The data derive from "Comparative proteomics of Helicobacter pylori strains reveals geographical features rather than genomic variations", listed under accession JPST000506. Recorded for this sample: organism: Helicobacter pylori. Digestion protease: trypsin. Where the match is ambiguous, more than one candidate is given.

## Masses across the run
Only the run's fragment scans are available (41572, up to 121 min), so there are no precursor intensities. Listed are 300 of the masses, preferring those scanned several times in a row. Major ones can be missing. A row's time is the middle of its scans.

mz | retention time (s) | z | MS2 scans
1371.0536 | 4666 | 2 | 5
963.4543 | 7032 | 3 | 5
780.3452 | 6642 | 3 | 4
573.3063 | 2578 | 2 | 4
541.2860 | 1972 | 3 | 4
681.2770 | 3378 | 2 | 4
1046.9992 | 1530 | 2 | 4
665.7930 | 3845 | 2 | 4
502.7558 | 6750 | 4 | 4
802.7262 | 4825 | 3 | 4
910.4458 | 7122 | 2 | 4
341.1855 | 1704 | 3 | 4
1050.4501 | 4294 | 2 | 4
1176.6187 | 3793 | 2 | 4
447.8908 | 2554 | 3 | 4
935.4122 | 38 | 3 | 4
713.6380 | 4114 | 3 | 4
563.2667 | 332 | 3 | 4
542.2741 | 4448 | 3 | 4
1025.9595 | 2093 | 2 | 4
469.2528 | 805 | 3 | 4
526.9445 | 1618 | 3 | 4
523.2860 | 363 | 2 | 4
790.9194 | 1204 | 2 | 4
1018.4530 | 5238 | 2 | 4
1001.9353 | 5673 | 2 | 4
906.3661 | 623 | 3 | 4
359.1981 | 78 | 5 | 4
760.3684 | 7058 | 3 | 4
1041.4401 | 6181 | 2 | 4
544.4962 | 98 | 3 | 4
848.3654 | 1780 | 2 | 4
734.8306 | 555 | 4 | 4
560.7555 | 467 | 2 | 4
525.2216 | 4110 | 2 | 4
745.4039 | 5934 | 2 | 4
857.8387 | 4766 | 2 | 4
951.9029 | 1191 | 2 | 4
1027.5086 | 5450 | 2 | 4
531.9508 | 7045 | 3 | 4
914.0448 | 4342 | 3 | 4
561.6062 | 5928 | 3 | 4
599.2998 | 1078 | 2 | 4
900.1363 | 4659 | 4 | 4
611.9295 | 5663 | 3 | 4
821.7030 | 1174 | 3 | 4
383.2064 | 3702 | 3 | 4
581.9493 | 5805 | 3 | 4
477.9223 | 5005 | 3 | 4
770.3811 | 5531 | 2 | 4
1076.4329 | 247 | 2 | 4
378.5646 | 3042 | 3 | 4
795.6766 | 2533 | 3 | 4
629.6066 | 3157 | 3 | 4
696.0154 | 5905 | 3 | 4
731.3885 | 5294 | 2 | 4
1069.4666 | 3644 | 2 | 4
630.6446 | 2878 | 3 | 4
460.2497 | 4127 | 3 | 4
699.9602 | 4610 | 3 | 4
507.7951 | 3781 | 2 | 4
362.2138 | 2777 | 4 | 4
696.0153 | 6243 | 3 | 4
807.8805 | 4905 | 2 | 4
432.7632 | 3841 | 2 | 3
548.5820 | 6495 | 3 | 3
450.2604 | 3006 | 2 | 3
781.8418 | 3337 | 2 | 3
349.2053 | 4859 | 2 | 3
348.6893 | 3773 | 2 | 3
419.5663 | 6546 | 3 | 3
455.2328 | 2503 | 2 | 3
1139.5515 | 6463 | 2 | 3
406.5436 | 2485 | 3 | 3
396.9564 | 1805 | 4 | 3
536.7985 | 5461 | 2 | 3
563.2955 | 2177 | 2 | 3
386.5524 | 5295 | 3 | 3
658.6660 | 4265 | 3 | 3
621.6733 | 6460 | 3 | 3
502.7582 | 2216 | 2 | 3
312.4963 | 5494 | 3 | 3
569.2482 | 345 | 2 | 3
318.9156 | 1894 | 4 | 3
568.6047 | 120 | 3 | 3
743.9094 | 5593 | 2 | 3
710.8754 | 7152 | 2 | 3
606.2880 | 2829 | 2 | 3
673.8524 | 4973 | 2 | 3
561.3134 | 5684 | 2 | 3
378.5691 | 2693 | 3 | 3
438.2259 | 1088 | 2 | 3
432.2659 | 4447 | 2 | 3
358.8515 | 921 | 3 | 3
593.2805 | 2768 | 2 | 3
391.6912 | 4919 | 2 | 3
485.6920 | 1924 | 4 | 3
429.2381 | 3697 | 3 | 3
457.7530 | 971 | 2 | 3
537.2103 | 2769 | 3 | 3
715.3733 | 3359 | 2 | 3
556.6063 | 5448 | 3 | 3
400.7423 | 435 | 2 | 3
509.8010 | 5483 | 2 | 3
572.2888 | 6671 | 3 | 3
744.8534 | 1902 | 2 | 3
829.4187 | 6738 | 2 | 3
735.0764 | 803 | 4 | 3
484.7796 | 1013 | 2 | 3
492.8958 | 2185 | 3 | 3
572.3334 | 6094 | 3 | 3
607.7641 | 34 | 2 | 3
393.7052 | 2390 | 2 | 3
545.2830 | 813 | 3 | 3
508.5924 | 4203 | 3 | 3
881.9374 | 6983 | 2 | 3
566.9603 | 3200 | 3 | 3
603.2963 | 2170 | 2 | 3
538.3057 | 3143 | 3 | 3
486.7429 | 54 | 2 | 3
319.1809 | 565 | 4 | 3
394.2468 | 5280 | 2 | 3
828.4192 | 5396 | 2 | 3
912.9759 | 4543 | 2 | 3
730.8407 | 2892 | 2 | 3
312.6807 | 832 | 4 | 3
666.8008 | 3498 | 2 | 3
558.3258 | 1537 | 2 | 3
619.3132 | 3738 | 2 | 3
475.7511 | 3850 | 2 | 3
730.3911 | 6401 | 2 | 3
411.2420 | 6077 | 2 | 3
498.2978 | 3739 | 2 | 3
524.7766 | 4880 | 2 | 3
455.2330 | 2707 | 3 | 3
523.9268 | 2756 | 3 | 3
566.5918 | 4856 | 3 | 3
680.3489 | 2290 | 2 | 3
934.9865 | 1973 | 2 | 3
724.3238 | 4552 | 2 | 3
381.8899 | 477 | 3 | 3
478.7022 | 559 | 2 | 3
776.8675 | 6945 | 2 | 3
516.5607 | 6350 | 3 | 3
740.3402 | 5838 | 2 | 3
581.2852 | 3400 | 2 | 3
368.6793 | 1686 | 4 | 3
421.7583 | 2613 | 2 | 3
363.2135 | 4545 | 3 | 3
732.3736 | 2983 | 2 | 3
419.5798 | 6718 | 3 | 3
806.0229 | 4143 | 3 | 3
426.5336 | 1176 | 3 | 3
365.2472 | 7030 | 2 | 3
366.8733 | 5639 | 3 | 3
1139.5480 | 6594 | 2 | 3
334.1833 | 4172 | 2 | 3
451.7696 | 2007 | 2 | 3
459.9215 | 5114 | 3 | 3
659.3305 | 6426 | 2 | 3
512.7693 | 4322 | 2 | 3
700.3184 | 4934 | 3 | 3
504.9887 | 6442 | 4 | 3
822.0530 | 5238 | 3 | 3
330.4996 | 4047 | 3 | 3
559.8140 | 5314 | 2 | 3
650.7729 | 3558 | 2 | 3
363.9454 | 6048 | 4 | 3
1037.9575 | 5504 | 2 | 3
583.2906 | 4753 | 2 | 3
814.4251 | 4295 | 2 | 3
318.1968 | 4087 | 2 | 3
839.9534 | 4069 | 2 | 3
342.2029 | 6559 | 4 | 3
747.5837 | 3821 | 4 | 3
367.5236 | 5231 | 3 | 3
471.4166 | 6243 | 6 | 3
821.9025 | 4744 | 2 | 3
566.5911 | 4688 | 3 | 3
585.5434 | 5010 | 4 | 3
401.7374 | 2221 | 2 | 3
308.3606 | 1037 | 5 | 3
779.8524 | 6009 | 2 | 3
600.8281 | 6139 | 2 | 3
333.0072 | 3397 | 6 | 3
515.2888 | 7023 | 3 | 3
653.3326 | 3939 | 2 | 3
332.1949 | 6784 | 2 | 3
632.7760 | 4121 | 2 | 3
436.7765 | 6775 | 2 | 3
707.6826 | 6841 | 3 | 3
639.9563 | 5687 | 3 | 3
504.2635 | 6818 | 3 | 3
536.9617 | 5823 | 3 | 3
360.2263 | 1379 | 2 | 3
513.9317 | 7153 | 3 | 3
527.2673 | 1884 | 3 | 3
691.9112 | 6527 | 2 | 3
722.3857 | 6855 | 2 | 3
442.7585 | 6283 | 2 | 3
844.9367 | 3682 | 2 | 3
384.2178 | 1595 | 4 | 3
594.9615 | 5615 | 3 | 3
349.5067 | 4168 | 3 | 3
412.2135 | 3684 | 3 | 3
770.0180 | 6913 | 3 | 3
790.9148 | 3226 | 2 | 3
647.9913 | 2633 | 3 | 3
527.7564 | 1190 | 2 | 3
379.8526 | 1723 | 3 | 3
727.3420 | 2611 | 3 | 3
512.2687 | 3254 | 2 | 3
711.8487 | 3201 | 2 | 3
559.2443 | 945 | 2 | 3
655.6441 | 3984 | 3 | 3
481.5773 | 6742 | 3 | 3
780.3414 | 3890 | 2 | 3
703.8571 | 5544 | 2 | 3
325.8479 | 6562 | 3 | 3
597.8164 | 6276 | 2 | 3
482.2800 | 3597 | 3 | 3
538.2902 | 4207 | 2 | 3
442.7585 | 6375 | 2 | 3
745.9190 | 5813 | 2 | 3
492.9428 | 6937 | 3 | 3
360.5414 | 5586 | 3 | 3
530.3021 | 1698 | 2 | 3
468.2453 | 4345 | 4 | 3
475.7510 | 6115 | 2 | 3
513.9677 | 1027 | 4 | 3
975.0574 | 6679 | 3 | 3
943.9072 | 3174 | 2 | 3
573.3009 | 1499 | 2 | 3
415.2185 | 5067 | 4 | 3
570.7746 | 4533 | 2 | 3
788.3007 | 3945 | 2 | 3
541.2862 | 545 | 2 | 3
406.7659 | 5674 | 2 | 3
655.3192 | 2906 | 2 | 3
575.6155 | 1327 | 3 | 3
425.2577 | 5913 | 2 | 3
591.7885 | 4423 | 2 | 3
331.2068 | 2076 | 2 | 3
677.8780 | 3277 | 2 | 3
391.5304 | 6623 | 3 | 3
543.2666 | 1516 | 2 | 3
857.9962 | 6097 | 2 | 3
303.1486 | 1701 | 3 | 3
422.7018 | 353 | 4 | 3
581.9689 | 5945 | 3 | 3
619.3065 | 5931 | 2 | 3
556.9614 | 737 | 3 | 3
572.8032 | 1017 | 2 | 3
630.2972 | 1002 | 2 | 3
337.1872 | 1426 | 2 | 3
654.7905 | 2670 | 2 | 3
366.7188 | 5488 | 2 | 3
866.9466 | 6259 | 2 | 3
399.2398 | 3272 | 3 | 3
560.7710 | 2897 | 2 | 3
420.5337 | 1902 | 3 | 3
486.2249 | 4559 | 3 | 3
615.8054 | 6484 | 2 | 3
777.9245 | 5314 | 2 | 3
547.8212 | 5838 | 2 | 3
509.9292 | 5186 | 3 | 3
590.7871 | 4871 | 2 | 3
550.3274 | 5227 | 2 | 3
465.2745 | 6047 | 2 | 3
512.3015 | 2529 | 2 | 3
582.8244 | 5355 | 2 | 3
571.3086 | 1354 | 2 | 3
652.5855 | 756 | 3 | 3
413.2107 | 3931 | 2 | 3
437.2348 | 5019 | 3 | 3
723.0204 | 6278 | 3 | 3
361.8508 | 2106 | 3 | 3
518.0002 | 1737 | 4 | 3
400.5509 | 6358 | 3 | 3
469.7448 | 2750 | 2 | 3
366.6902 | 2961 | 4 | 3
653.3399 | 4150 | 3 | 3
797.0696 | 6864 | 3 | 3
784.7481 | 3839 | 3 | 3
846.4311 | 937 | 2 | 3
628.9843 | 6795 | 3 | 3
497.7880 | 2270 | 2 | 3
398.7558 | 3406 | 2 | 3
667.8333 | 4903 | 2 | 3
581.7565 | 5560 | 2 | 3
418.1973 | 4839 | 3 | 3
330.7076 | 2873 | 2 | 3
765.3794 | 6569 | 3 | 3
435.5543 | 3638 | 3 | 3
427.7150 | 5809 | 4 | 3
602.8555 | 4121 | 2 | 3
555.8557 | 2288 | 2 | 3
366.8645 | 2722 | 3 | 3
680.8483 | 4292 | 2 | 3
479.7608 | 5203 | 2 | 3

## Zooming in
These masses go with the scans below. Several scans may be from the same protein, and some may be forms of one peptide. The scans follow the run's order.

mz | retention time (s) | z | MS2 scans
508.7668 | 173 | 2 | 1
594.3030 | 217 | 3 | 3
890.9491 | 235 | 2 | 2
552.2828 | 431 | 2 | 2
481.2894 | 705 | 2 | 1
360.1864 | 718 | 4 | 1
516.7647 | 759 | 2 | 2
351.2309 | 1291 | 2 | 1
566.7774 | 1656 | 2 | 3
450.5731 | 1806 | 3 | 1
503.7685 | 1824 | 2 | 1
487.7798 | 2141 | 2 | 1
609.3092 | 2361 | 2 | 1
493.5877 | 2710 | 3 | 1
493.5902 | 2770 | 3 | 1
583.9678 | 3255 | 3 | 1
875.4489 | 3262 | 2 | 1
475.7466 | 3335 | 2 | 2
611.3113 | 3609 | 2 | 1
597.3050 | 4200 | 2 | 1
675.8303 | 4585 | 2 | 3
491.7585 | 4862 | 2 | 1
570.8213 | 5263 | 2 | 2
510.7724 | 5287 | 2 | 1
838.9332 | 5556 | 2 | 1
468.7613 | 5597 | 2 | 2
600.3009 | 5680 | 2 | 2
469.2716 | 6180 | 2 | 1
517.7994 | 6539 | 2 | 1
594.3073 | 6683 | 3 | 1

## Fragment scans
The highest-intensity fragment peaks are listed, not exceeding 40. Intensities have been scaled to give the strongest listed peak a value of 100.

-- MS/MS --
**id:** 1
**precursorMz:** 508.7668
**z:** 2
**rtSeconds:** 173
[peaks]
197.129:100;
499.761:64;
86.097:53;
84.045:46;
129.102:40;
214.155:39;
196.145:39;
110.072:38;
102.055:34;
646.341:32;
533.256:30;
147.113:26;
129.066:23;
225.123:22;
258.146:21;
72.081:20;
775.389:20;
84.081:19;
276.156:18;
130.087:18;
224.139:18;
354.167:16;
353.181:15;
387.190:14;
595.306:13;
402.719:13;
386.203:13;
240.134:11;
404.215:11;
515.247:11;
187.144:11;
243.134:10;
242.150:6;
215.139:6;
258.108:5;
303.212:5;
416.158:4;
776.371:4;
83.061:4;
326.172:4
What each peak is: {"147.113": "y1", "276.156": "y2", "404.215": "y3", "533.256": "y4", "646.341": "y5", "775.389": "y6", "242.150": "b2", "129.102": "y1-H2O", "130.087": "y1-NH3", "258.146": "y2-H2O", "386.203": "y3-H2O", "387.190": "y3-NH3", "515.247": "y4-H2O", "224.139": "b2-H2O", "225.123": "b2-NH3", "353.181": "b3-H2O", "354.167": "b3-NH3", "595.306": "b5-H2O", "214.155": "a2", "499.761": "prec-H2O^2", "215.139": "int IE-CO", "243.134": "int IE", "258.108": "int EQ", "84.045": "imm. E-H2O", "84.081": "imm. K-NH3", "86.097": "imm. L/I", "102.055": "imm. E"}
Candidate: QIELEQEK, probability 99%

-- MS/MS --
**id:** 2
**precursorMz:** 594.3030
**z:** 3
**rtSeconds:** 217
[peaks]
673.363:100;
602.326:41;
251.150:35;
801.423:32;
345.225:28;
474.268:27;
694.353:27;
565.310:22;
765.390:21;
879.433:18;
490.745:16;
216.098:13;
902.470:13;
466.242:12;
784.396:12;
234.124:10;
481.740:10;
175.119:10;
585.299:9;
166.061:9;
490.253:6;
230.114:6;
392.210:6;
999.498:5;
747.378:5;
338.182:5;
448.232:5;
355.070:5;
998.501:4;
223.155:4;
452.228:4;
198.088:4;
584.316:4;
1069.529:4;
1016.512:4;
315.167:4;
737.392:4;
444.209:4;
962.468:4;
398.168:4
What each peak is: {"175.119": "y1", "345.225": "y3", "474.268": "y4", "602.326": "y5", "673.363": "y6", "801.423": "y7", "902.470": "y8", "1016.512": "y9", "251.150": "b2", "338.182": "b3", "466.242": "b4", "565.310": "b5", "694.353": "b6", "765.390": "b7", "879.433": "b8", "490.745": "b9^2", "584.316": "y5-H2O", "585.299": "y5-NH3", "784.396": "y7-NH3", "392.210": "y7-H2O^2", "998.501": "y9-H2O", "1069.529": "y10-H2O", "448.232": "b4-H2O", "747.378": "b7-H2O", "962.468": "b9-H2O", "481.740": "b9-H2O^2", "223.155": "a2", "737.392": "a7", "198.088": "int SQ-H2O", "216.098": "int SQ", "230.114": "int TQ", "315.167": "int SQV", "444.209": "int SQVE", "452.228": "int HSQV", "999.498": "y9-H2O isotope"}
Candidate: IHSQVEANTQAQEGLR, probability 99%

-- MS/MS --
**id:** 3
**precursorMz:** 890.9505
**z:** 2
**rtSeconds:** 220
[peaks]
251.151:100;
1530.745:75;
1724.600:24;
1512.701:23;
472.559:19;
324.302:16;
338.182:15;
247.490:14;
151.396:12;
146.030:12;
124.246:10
What each peak is: {"1530.745": "y14", "251.151": "b2", "338.182": "b3"}
Candidate: IHSQVEANTQAQEGLR, probability 60%

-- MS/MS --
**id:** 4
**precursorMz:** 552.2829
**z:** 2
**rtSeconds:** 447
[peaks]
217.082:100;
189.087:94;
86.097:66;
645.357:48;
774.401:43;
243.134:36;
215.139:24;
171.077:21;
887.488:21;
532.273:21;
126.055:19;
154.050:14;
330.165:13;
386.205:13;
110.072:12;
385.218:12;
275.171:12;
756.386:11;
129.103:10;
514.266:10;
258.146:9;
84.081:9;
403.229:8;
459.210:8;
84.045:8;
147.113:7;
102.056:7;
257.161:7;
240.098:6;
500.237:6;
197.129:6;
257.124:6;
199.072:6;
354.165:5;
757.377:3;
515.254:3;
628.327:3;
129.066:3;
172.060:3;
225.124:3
What each peak is: {"147.113": "y1", "275.171": "y2", "403.229": "y3", "532.273": "y4", "645.357": "y5", "774.401": "y6", "887.488": "y7", "217.082": "b2", "330.165": "b3", "459.210": "b4", "129.103": "y1-H2O", "257.161": "y2-H2O", "258.146": "y2-NH3", "385.218": "y3-H2O", "386.205": "y3-NH3", "514.266": "y4-H2O", "628.327": "y5-NH3", "756.386": "y6-H2O", "757.377": "y6-NH3", "199.072": "b2-H2O", "189.087": "a2", "215.139": "int EI-CO", "225.124": "int EI-H2O", "243.134": "int EI", "257.124": "int QQ", "500.237": "int ELEQ", "84.045": "imm. E-H2O", "84.081": "imm. K-NH3", "86.097": "imm. L/I", "102.056": "imm. E"}
Candidate: SEIELEQQK, probability 99%

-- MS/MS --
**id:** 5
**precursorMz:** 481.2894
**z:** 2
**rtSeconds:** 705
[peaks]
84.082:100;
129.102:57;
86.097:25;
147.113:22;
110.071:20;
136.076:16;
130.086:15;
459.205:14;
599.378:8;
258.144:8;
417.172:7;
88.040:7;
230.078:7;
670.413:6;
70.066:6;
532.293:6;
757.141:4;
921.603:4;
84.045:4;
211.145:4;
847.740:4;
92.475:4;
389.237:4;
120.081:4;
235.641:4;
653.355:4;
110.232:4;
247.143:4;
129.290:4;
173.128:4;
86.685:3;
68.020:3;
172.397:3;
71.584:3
What each peak is: {"147.113": "y1", "389.237": "y3", "599.378": "y5", "670.413": "y6", "129.102": "y1-H2O", "130.086": "y1-NH3", "258.144": "y2-H2O", "70.066": "imm. P", "84.045": "imm. E-H2O", "84.082": "imm. K-NH3", "86.097": "imm. L/I", "136.076": "imm. Y"}
Candidate: KYAPLLEK, probability 85%

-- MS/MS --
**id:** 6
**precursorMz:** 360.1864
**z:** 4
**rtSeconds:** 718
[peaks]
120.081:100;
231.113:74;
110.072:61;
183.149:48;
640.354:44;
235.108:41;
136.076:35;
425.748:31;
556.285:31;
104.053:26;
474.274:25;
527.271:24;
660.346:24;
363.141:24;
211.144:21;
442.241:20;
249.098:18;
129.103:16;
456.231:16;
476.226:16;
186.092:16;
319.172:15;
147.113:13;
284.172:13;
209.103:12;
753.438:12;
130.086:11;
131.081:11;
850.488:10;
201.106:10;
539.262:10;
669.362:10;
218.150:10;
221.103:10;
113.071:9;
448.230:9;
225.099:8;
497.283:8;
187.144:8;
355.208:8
What each peak is: {"147.113": "y1", "218.150": "y2", "355.208": "y3", "442.241": "y4", "556.285": "y5", "669.362": "y6", "129.103": "y1-H2O", "130.086": "y1-NH3", "539.262": "y5-NH3", "110.072": "imm. H", "120.081": "imm. F"}
Candidate: EFQHNLLNSHAK, probability 99%

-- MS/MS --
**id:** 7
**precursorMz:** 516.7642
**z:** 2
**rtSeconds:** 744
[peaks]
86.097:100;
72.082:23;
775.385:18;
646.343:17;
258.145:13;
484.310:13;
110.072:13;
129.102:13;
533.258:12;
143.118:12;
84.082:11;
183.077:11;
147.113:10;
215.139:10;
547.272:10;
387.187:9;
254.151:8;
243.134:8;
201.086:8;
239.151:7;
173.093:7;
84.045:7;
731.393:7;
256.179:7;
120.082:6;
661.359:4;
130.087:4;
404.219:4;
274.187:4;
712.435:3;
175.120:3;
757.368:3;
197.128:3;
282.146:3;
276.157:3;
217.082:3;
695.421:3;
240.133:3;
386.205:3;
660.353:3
What each peak is: {"147.113": "y1", "276.157": "y2", "404.219": "y3", "533.258": "y4", "646.343": "y5", "775.385": "y6", "258.145": "b3", "387.187": "b4", "757.368": "b7", "129.102": "y1-H2O", "130.087": "y1-NH3", "386.205": "y3-H2O", "240.133": "b3-H2O", "215.139": "int IE-CO", "243.134": "int IE", "84.045": "imm. E-H2O", "84.082": "imm. K-NH3", "86.097": "imm. L/I"}
Candidate: SGIELEQEK, probability 99%

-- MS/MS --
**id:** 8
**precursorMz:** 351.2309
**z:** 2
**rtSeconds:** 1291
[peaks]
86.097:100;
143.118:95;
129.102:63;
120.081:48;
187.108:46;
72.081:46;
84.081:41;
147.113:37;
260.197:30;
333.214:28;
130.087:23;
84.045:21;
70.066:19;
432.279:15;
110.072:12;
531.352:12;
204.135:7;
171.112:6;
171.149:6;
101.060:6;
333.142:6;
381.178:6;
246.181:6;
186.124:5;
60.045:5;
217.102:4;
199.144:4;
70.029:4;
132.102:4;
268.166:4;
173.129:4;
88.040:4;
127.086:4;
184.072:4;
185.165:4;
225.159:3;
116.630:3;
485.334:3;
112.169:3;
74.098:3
What each peak is: {"147.113": "y1", "246.181": "y2", "333.214": "y3", "432.279": "y4", "531.352": "y5", "171.112": "b2", "129.102": "y1-H2O", "130.087": "y1-NH3", "143.118": "a2", "171.149": "int VV-CO", "187.108": "int VS", "199.144": "int VV", "60.045": "imm. S", "72.081": "imm. V", "84.081": "imm. K-NH3", "86.097": "imm. L/I"}
Candidate: GLVVSVK, probability 90%

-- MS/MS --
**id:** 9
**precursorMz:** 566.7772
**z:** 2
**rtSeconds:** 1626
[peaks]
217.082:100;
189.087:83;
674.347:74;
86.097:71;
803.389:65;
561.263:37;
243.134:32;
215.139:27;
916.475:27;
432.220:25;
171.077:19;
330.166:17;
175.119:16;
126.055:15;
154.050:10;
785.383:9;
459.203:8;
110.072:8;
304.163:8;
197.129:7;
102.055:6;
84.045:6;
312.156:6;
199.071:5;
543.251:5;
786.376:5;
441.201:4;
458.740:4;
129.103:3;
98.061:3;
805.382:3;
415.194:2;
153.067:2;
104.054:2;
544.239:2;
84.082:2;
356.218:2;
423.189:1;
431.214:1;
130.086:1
What each peak is: {"175.119": "y1", "304.163": "y2", "432.220": "y3", "561.263": "y4", "674.347": "y5", "803.389": "y6", "916.475": "y7", "458.740": "y7^2", "217.082": "b2", "330.166": "b3", "415.194": "y3-NH3", "543.251": "y4-H2O", "544.239": "y4-NH3", "785.383": "y6-H2O", "199.071": "b2-H2O", "312.156": "b3-H2O", "441.201": "b4-H2O", "189.087": "a2", "215.139": "int EI-CO", "243.134": "int EI", "356.218": "int IEL", "84.045": "imm. E-H2O", "86.097": "imm. L/I", "102.055": "imm. E"}
Candidate: SEIELEQER, probability 99%

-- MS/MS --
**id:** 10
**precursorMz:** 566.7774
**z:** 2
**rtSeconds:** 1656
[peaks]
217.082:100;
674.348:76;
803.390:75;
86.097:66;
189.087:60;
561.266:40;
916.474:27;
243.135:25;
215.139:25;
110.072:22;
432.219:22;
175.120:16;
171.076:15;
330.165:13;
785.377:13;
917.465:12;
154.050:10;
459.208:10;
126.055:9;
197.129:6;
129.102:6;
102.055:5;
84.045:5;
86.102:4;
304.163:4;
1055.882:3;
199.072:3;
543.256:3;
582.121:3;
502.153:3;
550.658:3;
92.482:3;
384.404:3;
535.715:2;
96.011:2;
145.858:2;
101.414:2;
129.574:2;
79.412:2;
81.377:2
The same precursor as scan 9. Shared peaks include scan 9's b3, y1, y2, y3, y4, y5, y6 and y7.
What each peak is: {"175.120": "y1", "304.163": "y2", "432.219": "y3", "561.266": "y4", "674.348": "y5", "803.390": "y6", "916.474": "y7", "217.082": "b2", "330.165": "b3", "459.208": "b4", "543.256": "y4-H2O", "785.377": "y6-H2O", "199.072": "b2-H2O", "189.087": "a2", "215.139": "int EI-CO", "243.135": "int EI", "84.045": "imm. E-H2O", "86.097": "imm. L/I", "102.055": "imm. E"}
Candidate: SEIELEQER, probability 99%

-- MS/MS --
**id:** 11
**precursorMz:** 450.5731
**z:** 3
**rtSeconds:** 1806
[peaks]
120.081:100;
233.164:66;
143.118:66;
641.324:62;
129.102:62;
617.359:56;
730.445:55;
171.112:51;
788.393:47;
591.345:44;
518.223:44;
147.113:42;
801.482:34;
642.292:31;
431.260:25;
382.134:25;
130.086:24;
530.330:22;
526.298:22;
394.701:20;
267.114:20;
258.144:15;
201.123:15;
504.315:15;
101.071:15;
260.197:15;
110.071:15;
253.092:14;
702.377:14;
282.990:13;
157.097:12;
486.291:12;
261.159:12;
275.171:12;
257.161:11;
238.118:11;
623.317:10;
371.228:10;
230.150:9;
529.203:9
What each peak is: {"147.113": "y1", "504.315": "y5", "591.345": "y6", "518.223": "b5", "129.102": "y1-H2O", "130.086": "y1-NH3", "702.377": "y7-NH3", "238.118": "b3-H2O", "157.097": "a2", "101.071": "imm. Q", "120.081": "imm. F"}
Candidate: PSAFDLQSGATKK, probability 90%

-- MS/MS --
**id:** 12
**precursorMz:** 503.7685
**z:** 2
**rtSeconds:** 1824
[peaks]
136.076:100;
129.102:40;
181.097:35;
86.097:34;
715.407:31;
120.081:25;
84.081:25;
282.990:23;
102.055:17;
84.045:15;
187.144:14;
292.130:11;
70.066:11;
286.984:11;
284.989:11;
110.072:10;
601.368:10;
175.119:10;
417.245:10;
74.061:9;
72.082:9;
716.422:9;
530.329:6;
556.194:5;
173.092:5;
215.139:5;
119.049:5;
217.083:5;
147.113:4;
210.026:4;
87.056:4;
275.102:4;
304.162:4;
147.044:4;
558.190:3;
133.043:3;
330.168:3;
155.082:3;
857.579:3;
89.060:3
What each peak is: {"175.119": "y1", "304.162": "y2", "417.245": "y3", "530.329": "y4", "601.368": "y5", "715.407": "y6", "292.130": "b2", "275.102": "b2-NH3", "84.045": "imm. E-H2O", "86.097": "imm. L/I", "87.056": "imm. N", "102.055": "imm. E", "136.076": "imm. Y"}
Candidate: YQNALIER, probability 99%

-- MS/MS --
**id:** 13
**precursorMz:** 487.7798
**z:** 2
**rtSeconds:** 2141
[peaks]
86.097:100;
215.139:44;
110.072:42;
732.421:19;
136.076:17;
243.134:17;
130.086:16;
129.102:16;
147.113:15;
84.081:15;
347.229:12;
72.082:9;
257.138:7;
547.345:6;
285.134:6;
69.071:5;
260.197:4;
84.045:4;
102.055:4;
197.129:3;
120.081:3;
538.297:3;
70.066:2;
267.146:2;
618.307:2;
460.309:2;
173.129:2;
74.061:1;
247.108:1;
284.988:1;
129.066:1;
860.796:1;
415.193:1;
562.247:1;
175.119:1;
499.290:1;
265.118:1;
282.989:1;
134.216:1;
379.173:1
What each peak is: {"147.113": "y1", "260.197": "y2", "347.229": "y3", "460.309": "y4", "547.345": "y5", "732.421": "y7", "243.134": "b2", "129.102": "y1-H2O", "130.086": "y1-NH3", "215.139": "a2", "84.045": "imm. E-H2O", "84.081": "imm. K-NH3", "86.097": "imm. L/I", "102.055": "imm. E"}
Candidate: IEGQSLSLK, probability 99%

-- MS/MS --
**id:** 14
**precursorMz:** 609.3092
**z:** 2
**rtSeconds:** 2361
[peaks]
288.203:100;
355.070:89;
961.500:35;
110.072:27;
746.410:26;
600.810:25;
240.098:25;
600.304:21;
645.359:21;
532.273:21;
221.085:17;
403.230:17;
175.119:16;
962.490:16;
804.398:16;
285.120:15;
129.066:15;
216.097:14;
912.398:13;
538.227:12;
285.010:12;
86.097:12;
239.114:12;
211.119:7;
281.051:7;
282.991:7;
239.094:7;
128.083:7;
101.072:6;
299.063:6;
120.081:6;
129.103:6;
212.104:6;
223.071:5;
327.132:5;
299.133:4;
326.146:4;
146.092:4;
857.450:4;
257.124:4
What each peak is: {"175.119": "y1", "288.203": "y2", "403.230": "y3", "532.273": "y4", "645.359": "y5", "746.410": "y6", "961.500": "y8", "257.124": "b2", "857.450": "y7-NH3", "239.114": "b2-H2O", "240.098": "b2-NH3", "326.146": "b3-H2O", "327.132": "b3-NH3", "912.398": "b8-H2O", "101.072": "a1", "600.304": "prec-H2O^2", "216.097": "int QS", "86.097": "imm. L/I", "600.810": "prec-H2O^2 isotope"}
Candidate: QQSQTLEDLR, probability 99%

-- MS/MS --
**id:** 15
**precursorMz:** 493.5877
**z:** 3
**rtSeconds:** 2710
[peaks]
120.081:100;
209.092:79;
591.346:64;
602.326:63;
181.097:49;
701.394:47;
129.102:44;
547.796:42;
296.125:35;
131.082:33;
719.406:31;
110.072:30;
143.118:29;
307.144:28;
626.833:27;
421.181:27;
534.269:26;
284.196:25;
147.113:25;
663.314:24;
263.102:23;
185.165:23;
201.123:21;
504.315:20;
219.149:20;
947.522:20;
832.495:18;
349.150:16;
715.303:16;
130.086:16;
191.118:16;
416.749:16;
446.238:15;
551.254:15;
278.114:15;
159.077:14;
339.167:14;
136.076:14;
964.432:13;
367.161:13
Compared with scan 11, this peptide measures about 129.04 Da heavier. Shared peaks include scan 11's y1, y5 and y6.
What each peak is: {"147.113": "y1", "504.315": "y5", "591.346": "y6", "719.406": "y7", "832.495": "y8", "416.749": "y8^2", "947.522": "y9", "547.796": "y10^2", "626.833": "y12^2", "129.102": "y1-H2O", "130.086": "y1-NH3", "701.394": "y7-H2O", "209.092": "b2-H2O", "296.125": "b3-H2O", "367.161": "b4-H2O", "131.082": "int SA-CO", "159.077": "int SA", "263.102": "int FD", "120.081": "imm. F"}
Candidate: EPSAFDLQSGATKK, probability 99%

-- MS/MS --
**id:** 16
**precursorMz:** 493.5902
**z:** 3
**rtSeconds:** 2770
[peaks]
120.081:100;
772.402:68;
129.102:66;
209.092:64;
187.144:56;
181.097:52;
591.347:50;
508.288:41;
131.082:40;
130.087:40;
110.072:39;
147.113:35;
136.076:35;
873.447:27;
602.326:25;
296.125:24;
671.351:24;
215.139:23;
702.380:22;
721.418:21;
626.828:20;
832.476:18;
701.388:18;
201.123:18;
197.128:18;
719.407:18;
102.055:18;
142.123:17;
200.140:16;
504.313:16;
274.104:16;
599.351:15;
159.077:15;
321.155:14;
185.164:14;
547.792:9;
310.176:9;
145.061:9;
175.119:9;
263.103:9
The same precursor as scan 15. The peaks in common include scan 15's y1, y5, y6, y7, y10^2 and y12^2.
What each peak is: {"147.113": "y1", "504.313": "y5", "591.347": "y6", "719.407": "y7", "832.476": "y8", "547.792": "y10^2", "626.828": "y12^2", "129.102": "y1-H2O", "130.087": "y1-NH3", "701.388": "y7-H2O", "702.380": "y7-NH3", "209.092": "b2-H2O", "296.125": "b3-H2O", "102.055": "a1", "120.081": "imm. F"}
Candidate: EPSAFDLQSGATKK, probability 99%

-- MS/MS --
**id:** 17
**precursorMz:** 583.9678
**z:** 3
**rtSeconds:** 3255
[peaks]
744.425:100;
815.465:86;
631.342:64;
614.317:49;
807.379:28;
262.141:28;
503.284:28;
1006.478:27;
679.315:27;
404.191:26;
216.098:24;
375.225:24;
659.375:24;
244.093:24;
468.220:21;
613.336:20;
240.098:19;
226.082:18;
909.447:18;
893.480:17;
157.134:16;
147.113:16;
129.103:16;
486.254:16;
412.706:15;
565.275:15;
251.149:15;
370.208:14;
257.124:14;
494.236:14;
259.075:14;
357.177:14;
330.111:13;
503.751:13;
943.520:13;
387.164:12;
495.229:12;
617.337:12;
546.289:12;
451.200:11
What each peak is: {"147.113": "y1", "262.141": "y2", "375.225": "y3", "503.284": "y4", "631.342": "y5", "744.425": "y6", "815.465": "y7", "943.520": "y8", "244.093": "b2", "357.177": "b3", "494.236": "b4", "565.275": "b5", "679.315": "b6", "807.379": "b7", "404.191": "b7^2", "468.220": "b8^2", "1006.478": "b9", "129.103": "y1-H2O", "486.254": "y4-NH3", "613.336": "y5-H2O", "614.317": "y5-NH3", "226.082": "b2-H2O", "495.229": "b9-NH3^2", "216.098": "a2", "251.149": "int IH", "257.124": "int QQ", "370.208": "int IQQ"}
Candidate: NEIHANQQAIQQLDK, probability 99%

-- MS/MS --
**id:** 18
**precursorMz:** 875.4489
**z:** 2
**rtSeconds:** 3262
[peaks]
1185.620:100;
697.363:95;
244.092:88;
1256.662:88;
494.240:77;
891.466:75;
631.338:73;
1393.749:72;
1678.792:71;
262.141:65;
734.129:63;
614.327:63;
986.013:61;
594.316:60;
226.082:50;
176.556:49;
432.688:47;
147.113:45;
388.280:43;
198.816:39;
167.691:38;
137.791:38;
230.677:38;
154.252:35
Same neutral mass as scan 17, in a different charge state and at about the same time. The peaks in common include that scan's b2, b4, y1, y2 and y5.
What each peak is: {"147.113": "y1", "262.141": "y2", "631.338": "y5", "1185.620": "y10", "1256.662": "y11", "697.363": "y12^2", "244.092": "b2", "494.240": "b4", "226.082": "b2-H2O"}
Candidate: NEIHANQQAIQQLDK, probability 99%

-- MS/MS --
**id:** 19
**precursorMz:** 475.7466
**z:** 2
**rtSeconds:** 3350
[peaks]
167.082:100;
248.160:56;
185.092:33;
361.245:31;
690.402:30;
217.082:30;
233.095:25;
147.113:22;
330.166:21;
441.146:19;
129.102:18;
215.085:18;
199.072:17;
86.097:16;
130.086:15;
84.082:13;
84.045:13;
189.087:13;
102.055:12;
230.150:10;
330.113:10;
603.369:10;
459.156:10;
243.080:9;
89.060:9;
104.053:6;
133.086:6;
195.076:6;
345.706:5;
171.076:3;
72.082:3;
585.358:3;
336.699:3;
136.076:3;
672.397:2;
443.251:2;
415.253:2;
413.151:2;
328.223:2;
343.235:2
What each peak is: {"147.113": "y1", "248.160": "y2", "361.245": "y3", "603.369": "y5", "690.402": "y6", "345.706": "y6^2", "129.102": "y1-H2O", "130.086": "y1-NH3", "230.150": "y2-H2O", "343.235": "y3-H2O", "585.358": "y5-H2O", "672.397": "y6-H2O", "336.699": "y6-H2O^2", "243.080": "b2-H2O", "330.113": "b3-H2O", "459.156": "b4-H2O", "102.055": "a1", "233.095": "a2", "189.087": "int SE-CO", "199.072": "int SE-H2O", "217.082": "int SE", "328.223": "int LLT", "330.166": "int SEL", "443.251": "int SELL", "84.045": "imm. E-H2O", "84.082": "imm. K-NH3", "86.097": "imm. L/I", "104.053": "imm. M"}
Candidate: EMSELLTK, probability 99%

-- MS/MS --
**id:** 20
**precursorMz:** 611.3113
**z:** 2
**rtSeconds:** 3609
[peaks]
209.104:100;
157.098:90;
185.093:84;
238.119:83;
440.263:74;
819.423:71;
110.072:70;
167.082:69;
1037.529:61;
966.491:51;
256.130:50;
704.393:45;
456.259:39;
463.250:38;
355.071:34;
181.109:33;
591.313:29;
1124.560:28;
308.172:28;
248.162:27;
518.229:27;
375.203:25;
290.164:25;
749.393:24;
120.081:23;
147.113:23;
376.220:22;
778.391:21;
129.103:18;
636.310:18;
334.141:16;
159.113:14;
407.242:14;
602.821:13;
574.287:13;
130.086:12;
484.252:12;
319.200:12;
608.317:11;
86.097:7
Compared with scan 11, the neutral mass is about 128.09 Da lighter. The peaks in common include scan 11's b5 and y1. Shifted by that mass: that scan's y5 to 376.220 (y4 here), y6 to 463.250 (y5 here).
What each peak is: {"147.113": "y1", "248.162": "y2", "319.200": "y3", "376.220": "y4", "463.250": "y5", "591.313": "y6", "704.393": "y7", "819.423": "y8", "966.491": "y9", "1037.529": "y10", "1124.560": "y11", "185.093": "b2", "256.130": "b3", "518.229": "b5", "129.103": "y1-H2O", "130.086": "y1-NH3", "574.287": "y6-NH3", "167.082": "b2-H2O", "238.119": "b3-H2O", "157.098": "a2", "334.141": "int AFD", "86.097": "imm. L/I", "120.081": "imm. F"}
Candidate: PSAFDLQSGATK, probability 99%

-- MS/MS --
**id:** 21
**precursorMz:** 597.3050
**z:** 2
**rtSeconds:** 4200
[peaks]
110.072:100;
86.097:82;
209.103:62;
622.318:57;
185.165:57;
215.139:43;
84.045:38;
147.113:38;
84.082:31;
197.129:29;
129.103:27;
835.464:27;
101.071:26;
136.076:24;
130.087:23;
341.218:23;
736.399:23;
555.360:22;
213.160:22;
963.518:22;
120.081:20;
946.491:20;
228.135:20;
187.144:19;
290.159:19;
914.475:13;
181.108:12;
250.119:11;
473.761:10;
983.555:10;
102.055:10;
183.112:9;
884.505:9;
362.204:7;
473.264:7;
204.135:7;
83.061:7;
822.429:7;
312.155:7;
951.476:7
What each peak is: {"147.113": "y1", "362.204": "y3", "622.318": "y5", "822.429": "y7", "951.476": "y8", "129.103": "y1-H2O", "130.087": "y1-NH3", "102.055": "a1", "215.139": "a2", "84.045": "imm. E-H2O", "84.082": "imm. K-NH3", "86.097": "imm. L/I", "101.071": "imm. Q", "136.076": "imm. Y"}
Candidate: ELESLPYSQK, probability 80%

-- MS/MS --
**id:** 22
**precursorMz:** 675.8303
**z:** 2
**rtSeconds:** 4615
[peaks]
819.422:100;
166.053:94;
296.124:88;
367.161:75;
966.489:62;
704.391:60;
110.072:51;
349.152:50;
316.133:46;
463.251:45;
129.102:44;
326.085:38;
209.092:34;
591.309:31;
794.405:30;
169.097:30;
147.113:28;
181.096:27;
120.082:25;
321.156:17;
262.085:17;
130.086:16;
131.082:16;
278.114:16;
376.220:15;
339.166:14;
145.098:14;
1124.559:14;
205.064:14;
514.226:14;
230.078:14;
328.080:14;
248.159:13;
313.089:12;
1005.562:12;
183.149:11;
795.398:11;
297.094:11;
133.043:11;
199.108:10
Relative to scan 15, this peptide measures about 128.10 Da lighter. The peaks in common include scan 15's y1. Shifted by that mass: that scan's y5 to 376.220 (y4 here), y6 to 463.251 (y5 here), y7 to 591.309 (y6 here), y8 to 704.391 (y7 here), y9 to 819.422 (y8 here).
What each peak is: {"147.113": "y1", "248.159": "y2", "376.220": "y4", "463.251": "y5", "591.309": "y6", "704.391": "y7", "819.422": "y8", "966.489": "y9", "1124.559": "y11", "129.102": "y1-H2O", "130.086": "y1-NH3", "209.092": "b2-H2O", "296.124": "b3-H2O", "367.161": "b4-H2O", "514.226": "b5-H2O", "199.108": "a2", "120.082": "imm. F"}
Candidate: EPSAFDLQSGATK, probability 99%

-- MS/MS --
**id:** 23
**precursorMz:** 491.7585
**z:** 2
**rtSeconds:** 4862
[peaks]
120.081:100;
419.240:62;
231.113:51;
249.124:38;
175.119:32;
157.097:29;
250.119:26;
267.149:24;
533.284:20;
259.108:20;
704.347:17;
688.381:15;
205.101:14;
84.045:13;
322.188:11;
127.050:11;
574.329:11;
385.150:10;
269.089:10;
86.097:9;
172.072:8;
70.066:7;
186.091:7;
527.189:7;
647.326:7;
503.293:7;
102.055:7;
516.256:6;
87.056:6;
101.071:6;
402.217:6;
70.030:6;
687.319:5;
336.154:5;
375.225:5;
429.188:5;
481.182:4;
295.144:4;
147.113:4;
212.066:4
What each peak is: {"175.119": "y1", "503.293": "y4", "574.329": "y5", "688.381": "y6", "295.144": "b2", "267.149": "a2", "84.045": "imm. Q-NH3", "86.097": "imm. L/I", "87.056": "imm. N", "101.071": "imm. Q", "120.081": "imm. F"}
Candidate: FFNASQIR, probability 99%
Likely interfering peptide: EFGNNPFR, charge 2, m/z 490.73; its peaks: y2 322.188, y3 419.240, y4 533.284, y5 647.326, y6 704.347

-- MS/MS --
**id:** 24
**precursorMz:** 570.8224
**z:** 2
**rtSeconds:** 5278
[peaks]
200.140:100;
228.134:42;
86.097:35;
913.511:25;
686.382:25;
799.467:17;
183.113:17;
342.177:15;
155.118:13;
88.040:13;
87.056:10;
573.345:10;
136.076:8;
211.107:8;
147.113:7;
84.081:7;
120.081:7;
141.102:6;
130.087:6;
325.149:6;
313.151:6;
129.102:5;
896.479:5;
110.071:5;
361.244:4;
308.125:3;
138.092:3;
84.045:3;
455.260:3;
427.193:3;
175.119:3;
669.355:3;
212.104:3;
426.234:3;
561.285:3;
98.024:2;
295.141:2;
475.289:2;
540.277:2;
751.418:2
What each peak is: {"147.113": "y1", "361.244": "y3", "475.289": "y4", "686.382": "y6", "799.467": "y7", "913.511": "y8", "228.134": "b2", "342.177": "b3", "455.260": "b4", "129.102": "y1-H2O", "130.087": "y1-NH3", "669.355": "y6-NH3", "896.479": "y8-NH3", "211.107": "b2-NH3", "325.149": "b3-NH3", "87.056": "a1", "200.140": "a2", "212.104": "int NP", "295.141": "int PNT-H2O", "313.151": "int PNT", "426.234": "int PNTL", "427.193": "int NPNT", "84.081": "imm. K-NH3", "86.097": "imm. L/I"}
Candidate: NLNINPNTLK, probability 99%

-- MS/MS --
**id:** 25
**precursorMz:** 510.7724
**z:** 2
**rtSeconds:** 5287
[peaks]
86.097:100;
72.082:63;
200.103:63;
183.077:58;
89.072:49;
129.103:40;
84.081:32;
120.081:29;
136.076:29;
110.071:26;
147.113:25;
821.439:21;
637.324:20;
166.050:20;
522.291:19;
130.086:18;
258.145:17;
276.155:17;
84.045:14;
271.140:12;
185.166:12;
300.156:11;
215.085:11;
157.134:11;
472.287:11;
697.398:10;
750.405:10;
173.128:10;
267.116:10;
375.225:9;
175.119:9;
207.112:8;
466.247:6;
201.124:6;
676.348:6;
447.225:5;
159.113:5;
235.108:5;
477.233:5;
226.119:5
What each peak is: {"147.113": "y1", "276.155": "y2", "375.225": "y3", "522.291": "y4", "637.324": "y5", "750.405": "y6", "821.439": "y7", "200.103": "b2", "271.140": "b3", "129.103": "y1-H2O", "130.086": "y1-NH3", "258.145": "y2-H2O", "466.247": "y8-H2O^2", "183.077": "b2-NH3", "300.156": "int ALD", "447.225": "int ALDF", "72.082": "imm. V", "84.045": "imm. E-H2O", "84.081": "imm. K-NH3", "86.097": "imm. L/I", "120.081": "imm. F"}
Candidate: AQALDFVEK, probability 99%

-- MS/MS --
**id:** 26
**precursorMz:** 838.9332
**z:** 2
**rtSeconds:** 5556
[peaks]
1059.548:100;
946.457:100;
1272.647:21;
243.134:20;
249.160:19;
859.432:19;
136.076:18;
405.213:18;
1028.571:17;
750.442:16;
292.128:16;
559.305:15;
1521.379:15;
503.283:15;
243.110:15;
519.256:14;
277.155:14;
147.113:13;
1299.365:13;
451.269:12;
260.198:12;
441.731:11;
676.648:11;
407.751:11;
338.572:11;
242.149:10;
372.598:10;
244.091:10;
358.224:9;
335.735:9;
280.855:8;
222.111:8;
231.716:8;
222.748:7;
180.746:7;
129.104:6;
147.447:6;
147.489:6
What each peak is: {"147.113": "y1", "260.198": "y2", "503.283": "y4", "859.432": "y7", "946.457": "y8", "1059.548": "y9", "1272.647": "y11", "277.155": "b2", "405.213": "b3", "519.256": "b4", "129.104": "y1-H2O", "249.160": "a2", "242.149": "int QL", "243.110": "int QN", "244.091": "int QD", "292.128": "int YQ", "136.076": "imm. Y"}
Candidate: IYQNVLSNNQDQLK, probability 99%

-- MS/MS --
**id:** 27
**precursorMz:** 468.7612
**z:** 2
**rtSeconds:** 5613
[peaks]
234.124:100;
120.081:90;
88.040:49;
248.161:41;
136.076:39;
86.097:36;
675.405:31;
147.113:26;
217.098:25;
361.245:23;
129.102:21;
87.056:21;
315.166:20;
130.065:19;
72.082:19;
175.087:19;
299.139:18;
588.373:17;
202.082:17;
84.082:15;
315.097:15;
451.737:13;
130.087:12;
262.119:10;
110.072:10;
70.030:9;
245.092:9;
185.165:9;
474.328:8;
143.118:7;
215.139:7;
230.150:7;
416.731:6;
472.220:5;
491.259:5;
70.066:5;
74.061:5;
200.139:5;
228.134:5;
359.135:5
What each peak is: {"147.113": "y1", "248.161": "y2", "361.245": "y3", "474.328": "y4", "588.373": "y5", "675.405": "y6", "262.119": "b2", "129.102": "y1-H2O", "130.087": "y1-NH3", "230.150": "y2-H2O", "245.092": "b2-NH3", "87.056": "a1", "234.124": "a2", "200.139": "int NI-CO", "202.082": "int SN", "215.139": "int LT", "228.134": "int NI", "315.166": "int SNI", "74.061": "imm. T", "84.082": "imm. K-NH3", "86.097": "imm. L/I", "120.081": "imm. F"}
Candidate: NFSNILTK, probability 99%

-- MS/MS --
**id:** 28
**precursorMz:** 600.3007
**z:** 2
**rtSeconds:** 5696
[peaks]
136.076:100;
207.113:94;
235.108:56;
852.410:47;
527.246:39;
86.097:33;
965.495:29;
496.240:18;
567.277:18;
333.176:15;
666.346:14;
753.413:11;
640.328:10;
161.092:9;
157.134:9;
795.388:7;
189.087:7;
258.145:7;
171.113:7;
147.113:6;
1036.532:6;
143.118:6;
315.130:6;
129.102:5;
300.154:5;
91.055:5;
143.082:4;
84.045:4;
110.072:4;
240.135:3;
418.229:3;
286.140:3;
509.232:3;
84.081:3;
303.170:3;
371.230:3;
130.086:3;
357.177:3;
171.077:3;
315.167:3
What each peak is: {"147.113": "y1", "333.176": "y3", "496.240": "y4", "567.277": "y5", "666.346": "y6", "795.388": "y7", "852.410": "y8", "965.495": "y9", "1036.532": "y10", "235.108": "b2", "129.102": "y1-H2O", "130.086": "y1-NH3", "258.145": "y2-H2O", "315.167": "y3-H2O", "207.113": "a2", "143.118": "int LG-CO", "171.113": "int LG", "286.140": "int GEV", "300.154": "int LGE", "357.177": "int GEVA", "84.045": "imm. E-H2O", "84.081": "imm. K-NH3", "86.097": "imm. L/I", "136.076": "imm. Y"}
Candidate: YALGEVAYGEK, probability 99%

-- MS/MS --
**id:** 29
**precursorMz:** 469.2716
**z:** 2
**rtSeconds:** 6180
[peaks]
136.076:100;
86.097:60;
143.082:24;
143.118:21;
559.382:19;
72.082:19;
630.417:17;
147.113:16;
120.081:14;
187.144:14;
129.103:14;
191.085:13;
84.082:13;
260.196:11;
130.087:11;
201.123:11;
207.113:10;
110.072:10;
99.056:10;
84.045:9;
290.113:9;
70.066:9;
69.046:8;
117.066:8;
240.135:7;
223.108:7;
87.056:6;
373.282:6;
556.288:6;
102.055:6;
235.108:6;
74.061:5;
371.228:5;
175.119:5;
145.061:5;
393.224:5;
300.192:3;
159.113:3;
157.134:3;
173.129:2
What each peak is: {"147.113": "y1", "260.196": "y2", "373.282": "y3", "559.382": "y5", "630.417": "y6", "145.061": "b2", "129.103": "y1-H2O", "130.087": "y1-NH3", "290.113": "b3-H2O", "117.066": "a2", "207.113": "int YA-CO", "235.108": "int YA", "300.192": "int SVL", "371.228": "int ASVL", "72.082": "imm. V", "84.082": "imm. K-NH3", "86.097": "imm. L/I", "136.076": "imm. Y"}
Candidate: GSYASVLLK, probability 99%

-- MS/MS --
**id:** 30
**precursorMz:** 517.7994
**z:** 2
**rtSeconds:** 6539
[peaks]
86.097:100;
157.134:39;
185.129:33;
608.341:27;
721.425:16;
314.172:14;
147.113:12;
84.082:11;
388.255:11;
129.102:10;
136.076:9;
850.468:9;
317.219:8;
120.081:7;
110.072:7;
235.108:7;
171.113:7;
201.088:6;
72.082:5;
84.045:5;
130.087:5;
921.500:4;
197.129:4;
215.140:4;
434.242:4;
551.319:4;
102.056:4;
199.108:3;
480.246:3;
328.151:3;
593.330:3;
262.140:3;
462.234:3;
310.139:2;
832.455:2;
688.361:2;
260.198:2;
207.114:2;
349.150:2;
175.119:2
What each peak is: {"147.113": "y1", "260.198": "y2", "317.219": "y3", "388.255": "y4", "551.319": "y5", "608.341": "y6", "721.425": "y7", "850.468": "y8", "921.500": "y9", "185.129": "b2", "314.172": "b3", "129.102": "y1-H2O", "130.087": "y1-NH3", "832.455": "y8-H2O", "157.134": "a2", "171.113": "int LG", "201.088": "int AE", "207.114": "int YA-CO", "235.108": "int YA", "349.150": "int GYAG", "84.045": "imm. E-H2O", "84.082": "imm. K-NH3", "86.097": "imm. L/I", "102.056": "imm. E", "136.076": "imm. Y"}
Candidate: IAELGYAGLK, probability 99%

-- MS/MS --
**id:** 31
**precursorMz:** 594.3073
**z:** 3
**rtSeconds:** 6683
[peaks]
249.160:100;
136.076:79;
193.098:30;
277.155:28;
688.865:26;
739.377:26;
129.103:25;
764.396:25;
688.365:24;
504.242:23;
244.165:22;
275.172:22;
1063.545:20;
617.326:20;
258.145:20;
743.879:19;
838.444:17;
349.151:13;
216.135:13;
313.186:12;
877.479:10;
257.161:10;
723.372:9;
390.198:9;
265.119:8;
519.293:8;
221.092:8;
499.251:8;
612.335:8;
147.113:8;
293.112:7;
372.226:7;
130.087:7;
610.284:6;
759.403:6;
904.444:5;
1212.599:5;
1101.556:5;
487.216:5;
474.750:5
What each peak is: {"147.113": "y1", "275.172": "y2", "390.198": "y3", "504.242": "y4", "617.326": "y5", "764.396": "y6", "877.479": "y7", "1063.545": "y9", "688.365": "y12^2", "277.155": "b2", "904.444": "b8", "129.103": "y1-H2O", "130.087": "y1-NH3", "257.161": "y2-H2O", "258.145": "y2-NH3", "487.216": "y4-NH3", "743.879": "y13-H2O^2", "249.160": "a2", "216.135": "int SK", "265.119": "int YE-CO", "293.112": "int YE", "313.186": "int PSK", "499.251": "int PSKGE", "612.335": "int PSKGEI", "136.076": "imm. Y", "688.865": "y12^2 isotope"}
Candidate: LYEPSKGEIFINDQK, probability 99%

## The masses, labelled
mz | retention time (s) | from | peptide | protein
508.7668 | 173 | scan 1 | QIELEQEK | DUF874 family protein (A0A7G1HNC6)
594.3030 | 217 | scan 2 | IHSQVEANTQAQEGLR | Periplasmic protein (A0A7G1HNW4)
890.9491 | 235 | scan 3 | IHSQVEANTQAQEGLR (uncertain) | Periplasmic protein (A0A7G1HNW4), if the peptide is right
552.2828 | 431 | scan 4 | SEIELEQQK | DUF874 family protein (A0A7G1HNC6)
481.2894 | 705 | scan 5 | KYAPLLEK | truD
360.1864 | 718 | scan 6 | EFQHNLLNSHAK | truD
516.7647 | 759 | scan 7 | SGIELEQEK | a variant or close relative of DUF874 family protein (A0A7G1HNC6)
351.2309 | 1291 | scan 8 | GLVVSVK | Flagellar biosynthesis protein FlaG (A0AB36S412)
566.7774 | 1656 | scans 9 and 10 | SEIELEQER | DUF874 family protein (A0A7G1HNC6)
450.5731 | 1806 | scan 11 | PSAFDLQSGATKK | Periplasmic protein (A0A7G1HNW4)
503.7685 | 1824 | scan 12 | YQNALIER | Uncharacterized protein (A0ABD6HIJ0)
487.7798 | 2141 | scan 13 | IEGQSLSLK | Alkylphosphonate utilization protein (A0ABD7CCA4)
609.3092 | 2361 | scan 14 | QQSQTLEDLR | Periplasmic protein (A0A7G1HNW4)
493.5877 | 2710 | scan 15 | EPSAFDLQSGATKK | Periplasmic protein (A0A7G1HNW4)
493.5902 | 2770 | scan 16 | EPSAFDLQSGATKK | Periplasmic protein (A0A7G1HNW4)
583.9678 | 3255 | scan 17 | NEIHANQQAIQQLDK | Periplasmic protein (A0A7G1HNW4)
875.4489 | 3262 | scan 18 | NEIHANQQAIQQLDK | Periplasmic protein (A0A7G1HNW4)
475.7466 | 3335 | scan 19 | EMSELLTK | Periplasmic protein (A0A7G1HNW4)
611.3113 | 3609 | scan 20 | PSAFDLQSGATK | Periplasmic protein (A0A7G1HNW4)
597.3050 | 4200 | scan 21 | ELESLPYSQK (uncertain) | DUF874 family protein (A0A7G1HNC6), if the peptide is right
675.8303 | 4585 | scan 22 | EPSAFDLQSGATK | Periplasmic protein (A0A7G1HNW4)
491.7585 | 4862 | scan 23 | FFNASQIR | Uncharacterized protein (A0ABD6HIJ0)
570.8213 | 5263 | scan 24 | NLNINPNTLK | truD
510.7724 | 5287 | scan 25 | AQALDFVEK | ABC transporter permease (A0ABD6QX55)
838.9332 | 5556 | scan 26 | IYQNVLSNNQDQLK | Uncharacterized protein (A0ABD6HIJ0)
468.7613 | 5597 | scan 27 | NFSNILTK | Periplasmic protein (A0A7G1HNW4)
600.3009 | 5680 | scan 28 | YALGEVAYGEK | a variant or close relative of Periplasmic protein (A0A7G1HNW4)
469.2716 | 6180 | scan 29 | GSYASVLLK | a variant or close relative of truD
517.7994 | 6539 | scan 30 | IAELGYAGLK | truD
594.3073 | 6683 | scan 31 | LYEPSKGEIFINDQK | ABC transporter permease (A0ABD6QX55)

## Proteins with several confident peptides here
- Scans 1, 4, 7, 9 and 10: 4 peptides of DUF874 family protein (HPKE_03110, A0A7G1HNC6) or of its close relatives. Scan 21 may belong here too.
- Scans 2, 11, 14, 15, 16, 17, 18, 19, 20, 22, 27 and 28: 10 peptides of Periplasmic protein (HPKE_12870, A0A7G1HNW4) or of its close relatives. Scan 3 may belong here too.
- Scans 5, 6, 24, 29 and 30: 5 peptides of tRNA pseudouridine synthase D (truD, A0ABD7CD55) or of its close relatives.
- Scans 12, 23 and 26: 3 peptides of Uncharacterized protein (F7209_04895, A0ABD6HIJ0). These scans cover residues 50-63, 78-85 and 271-278 of its 378 residues.
- Scans 25 and 31: 2 peptides of ABC transporter permease (B0X56_03955, A0ABD6QX55). These scans cover residues 386-400 and 449-457 of its 551 residues.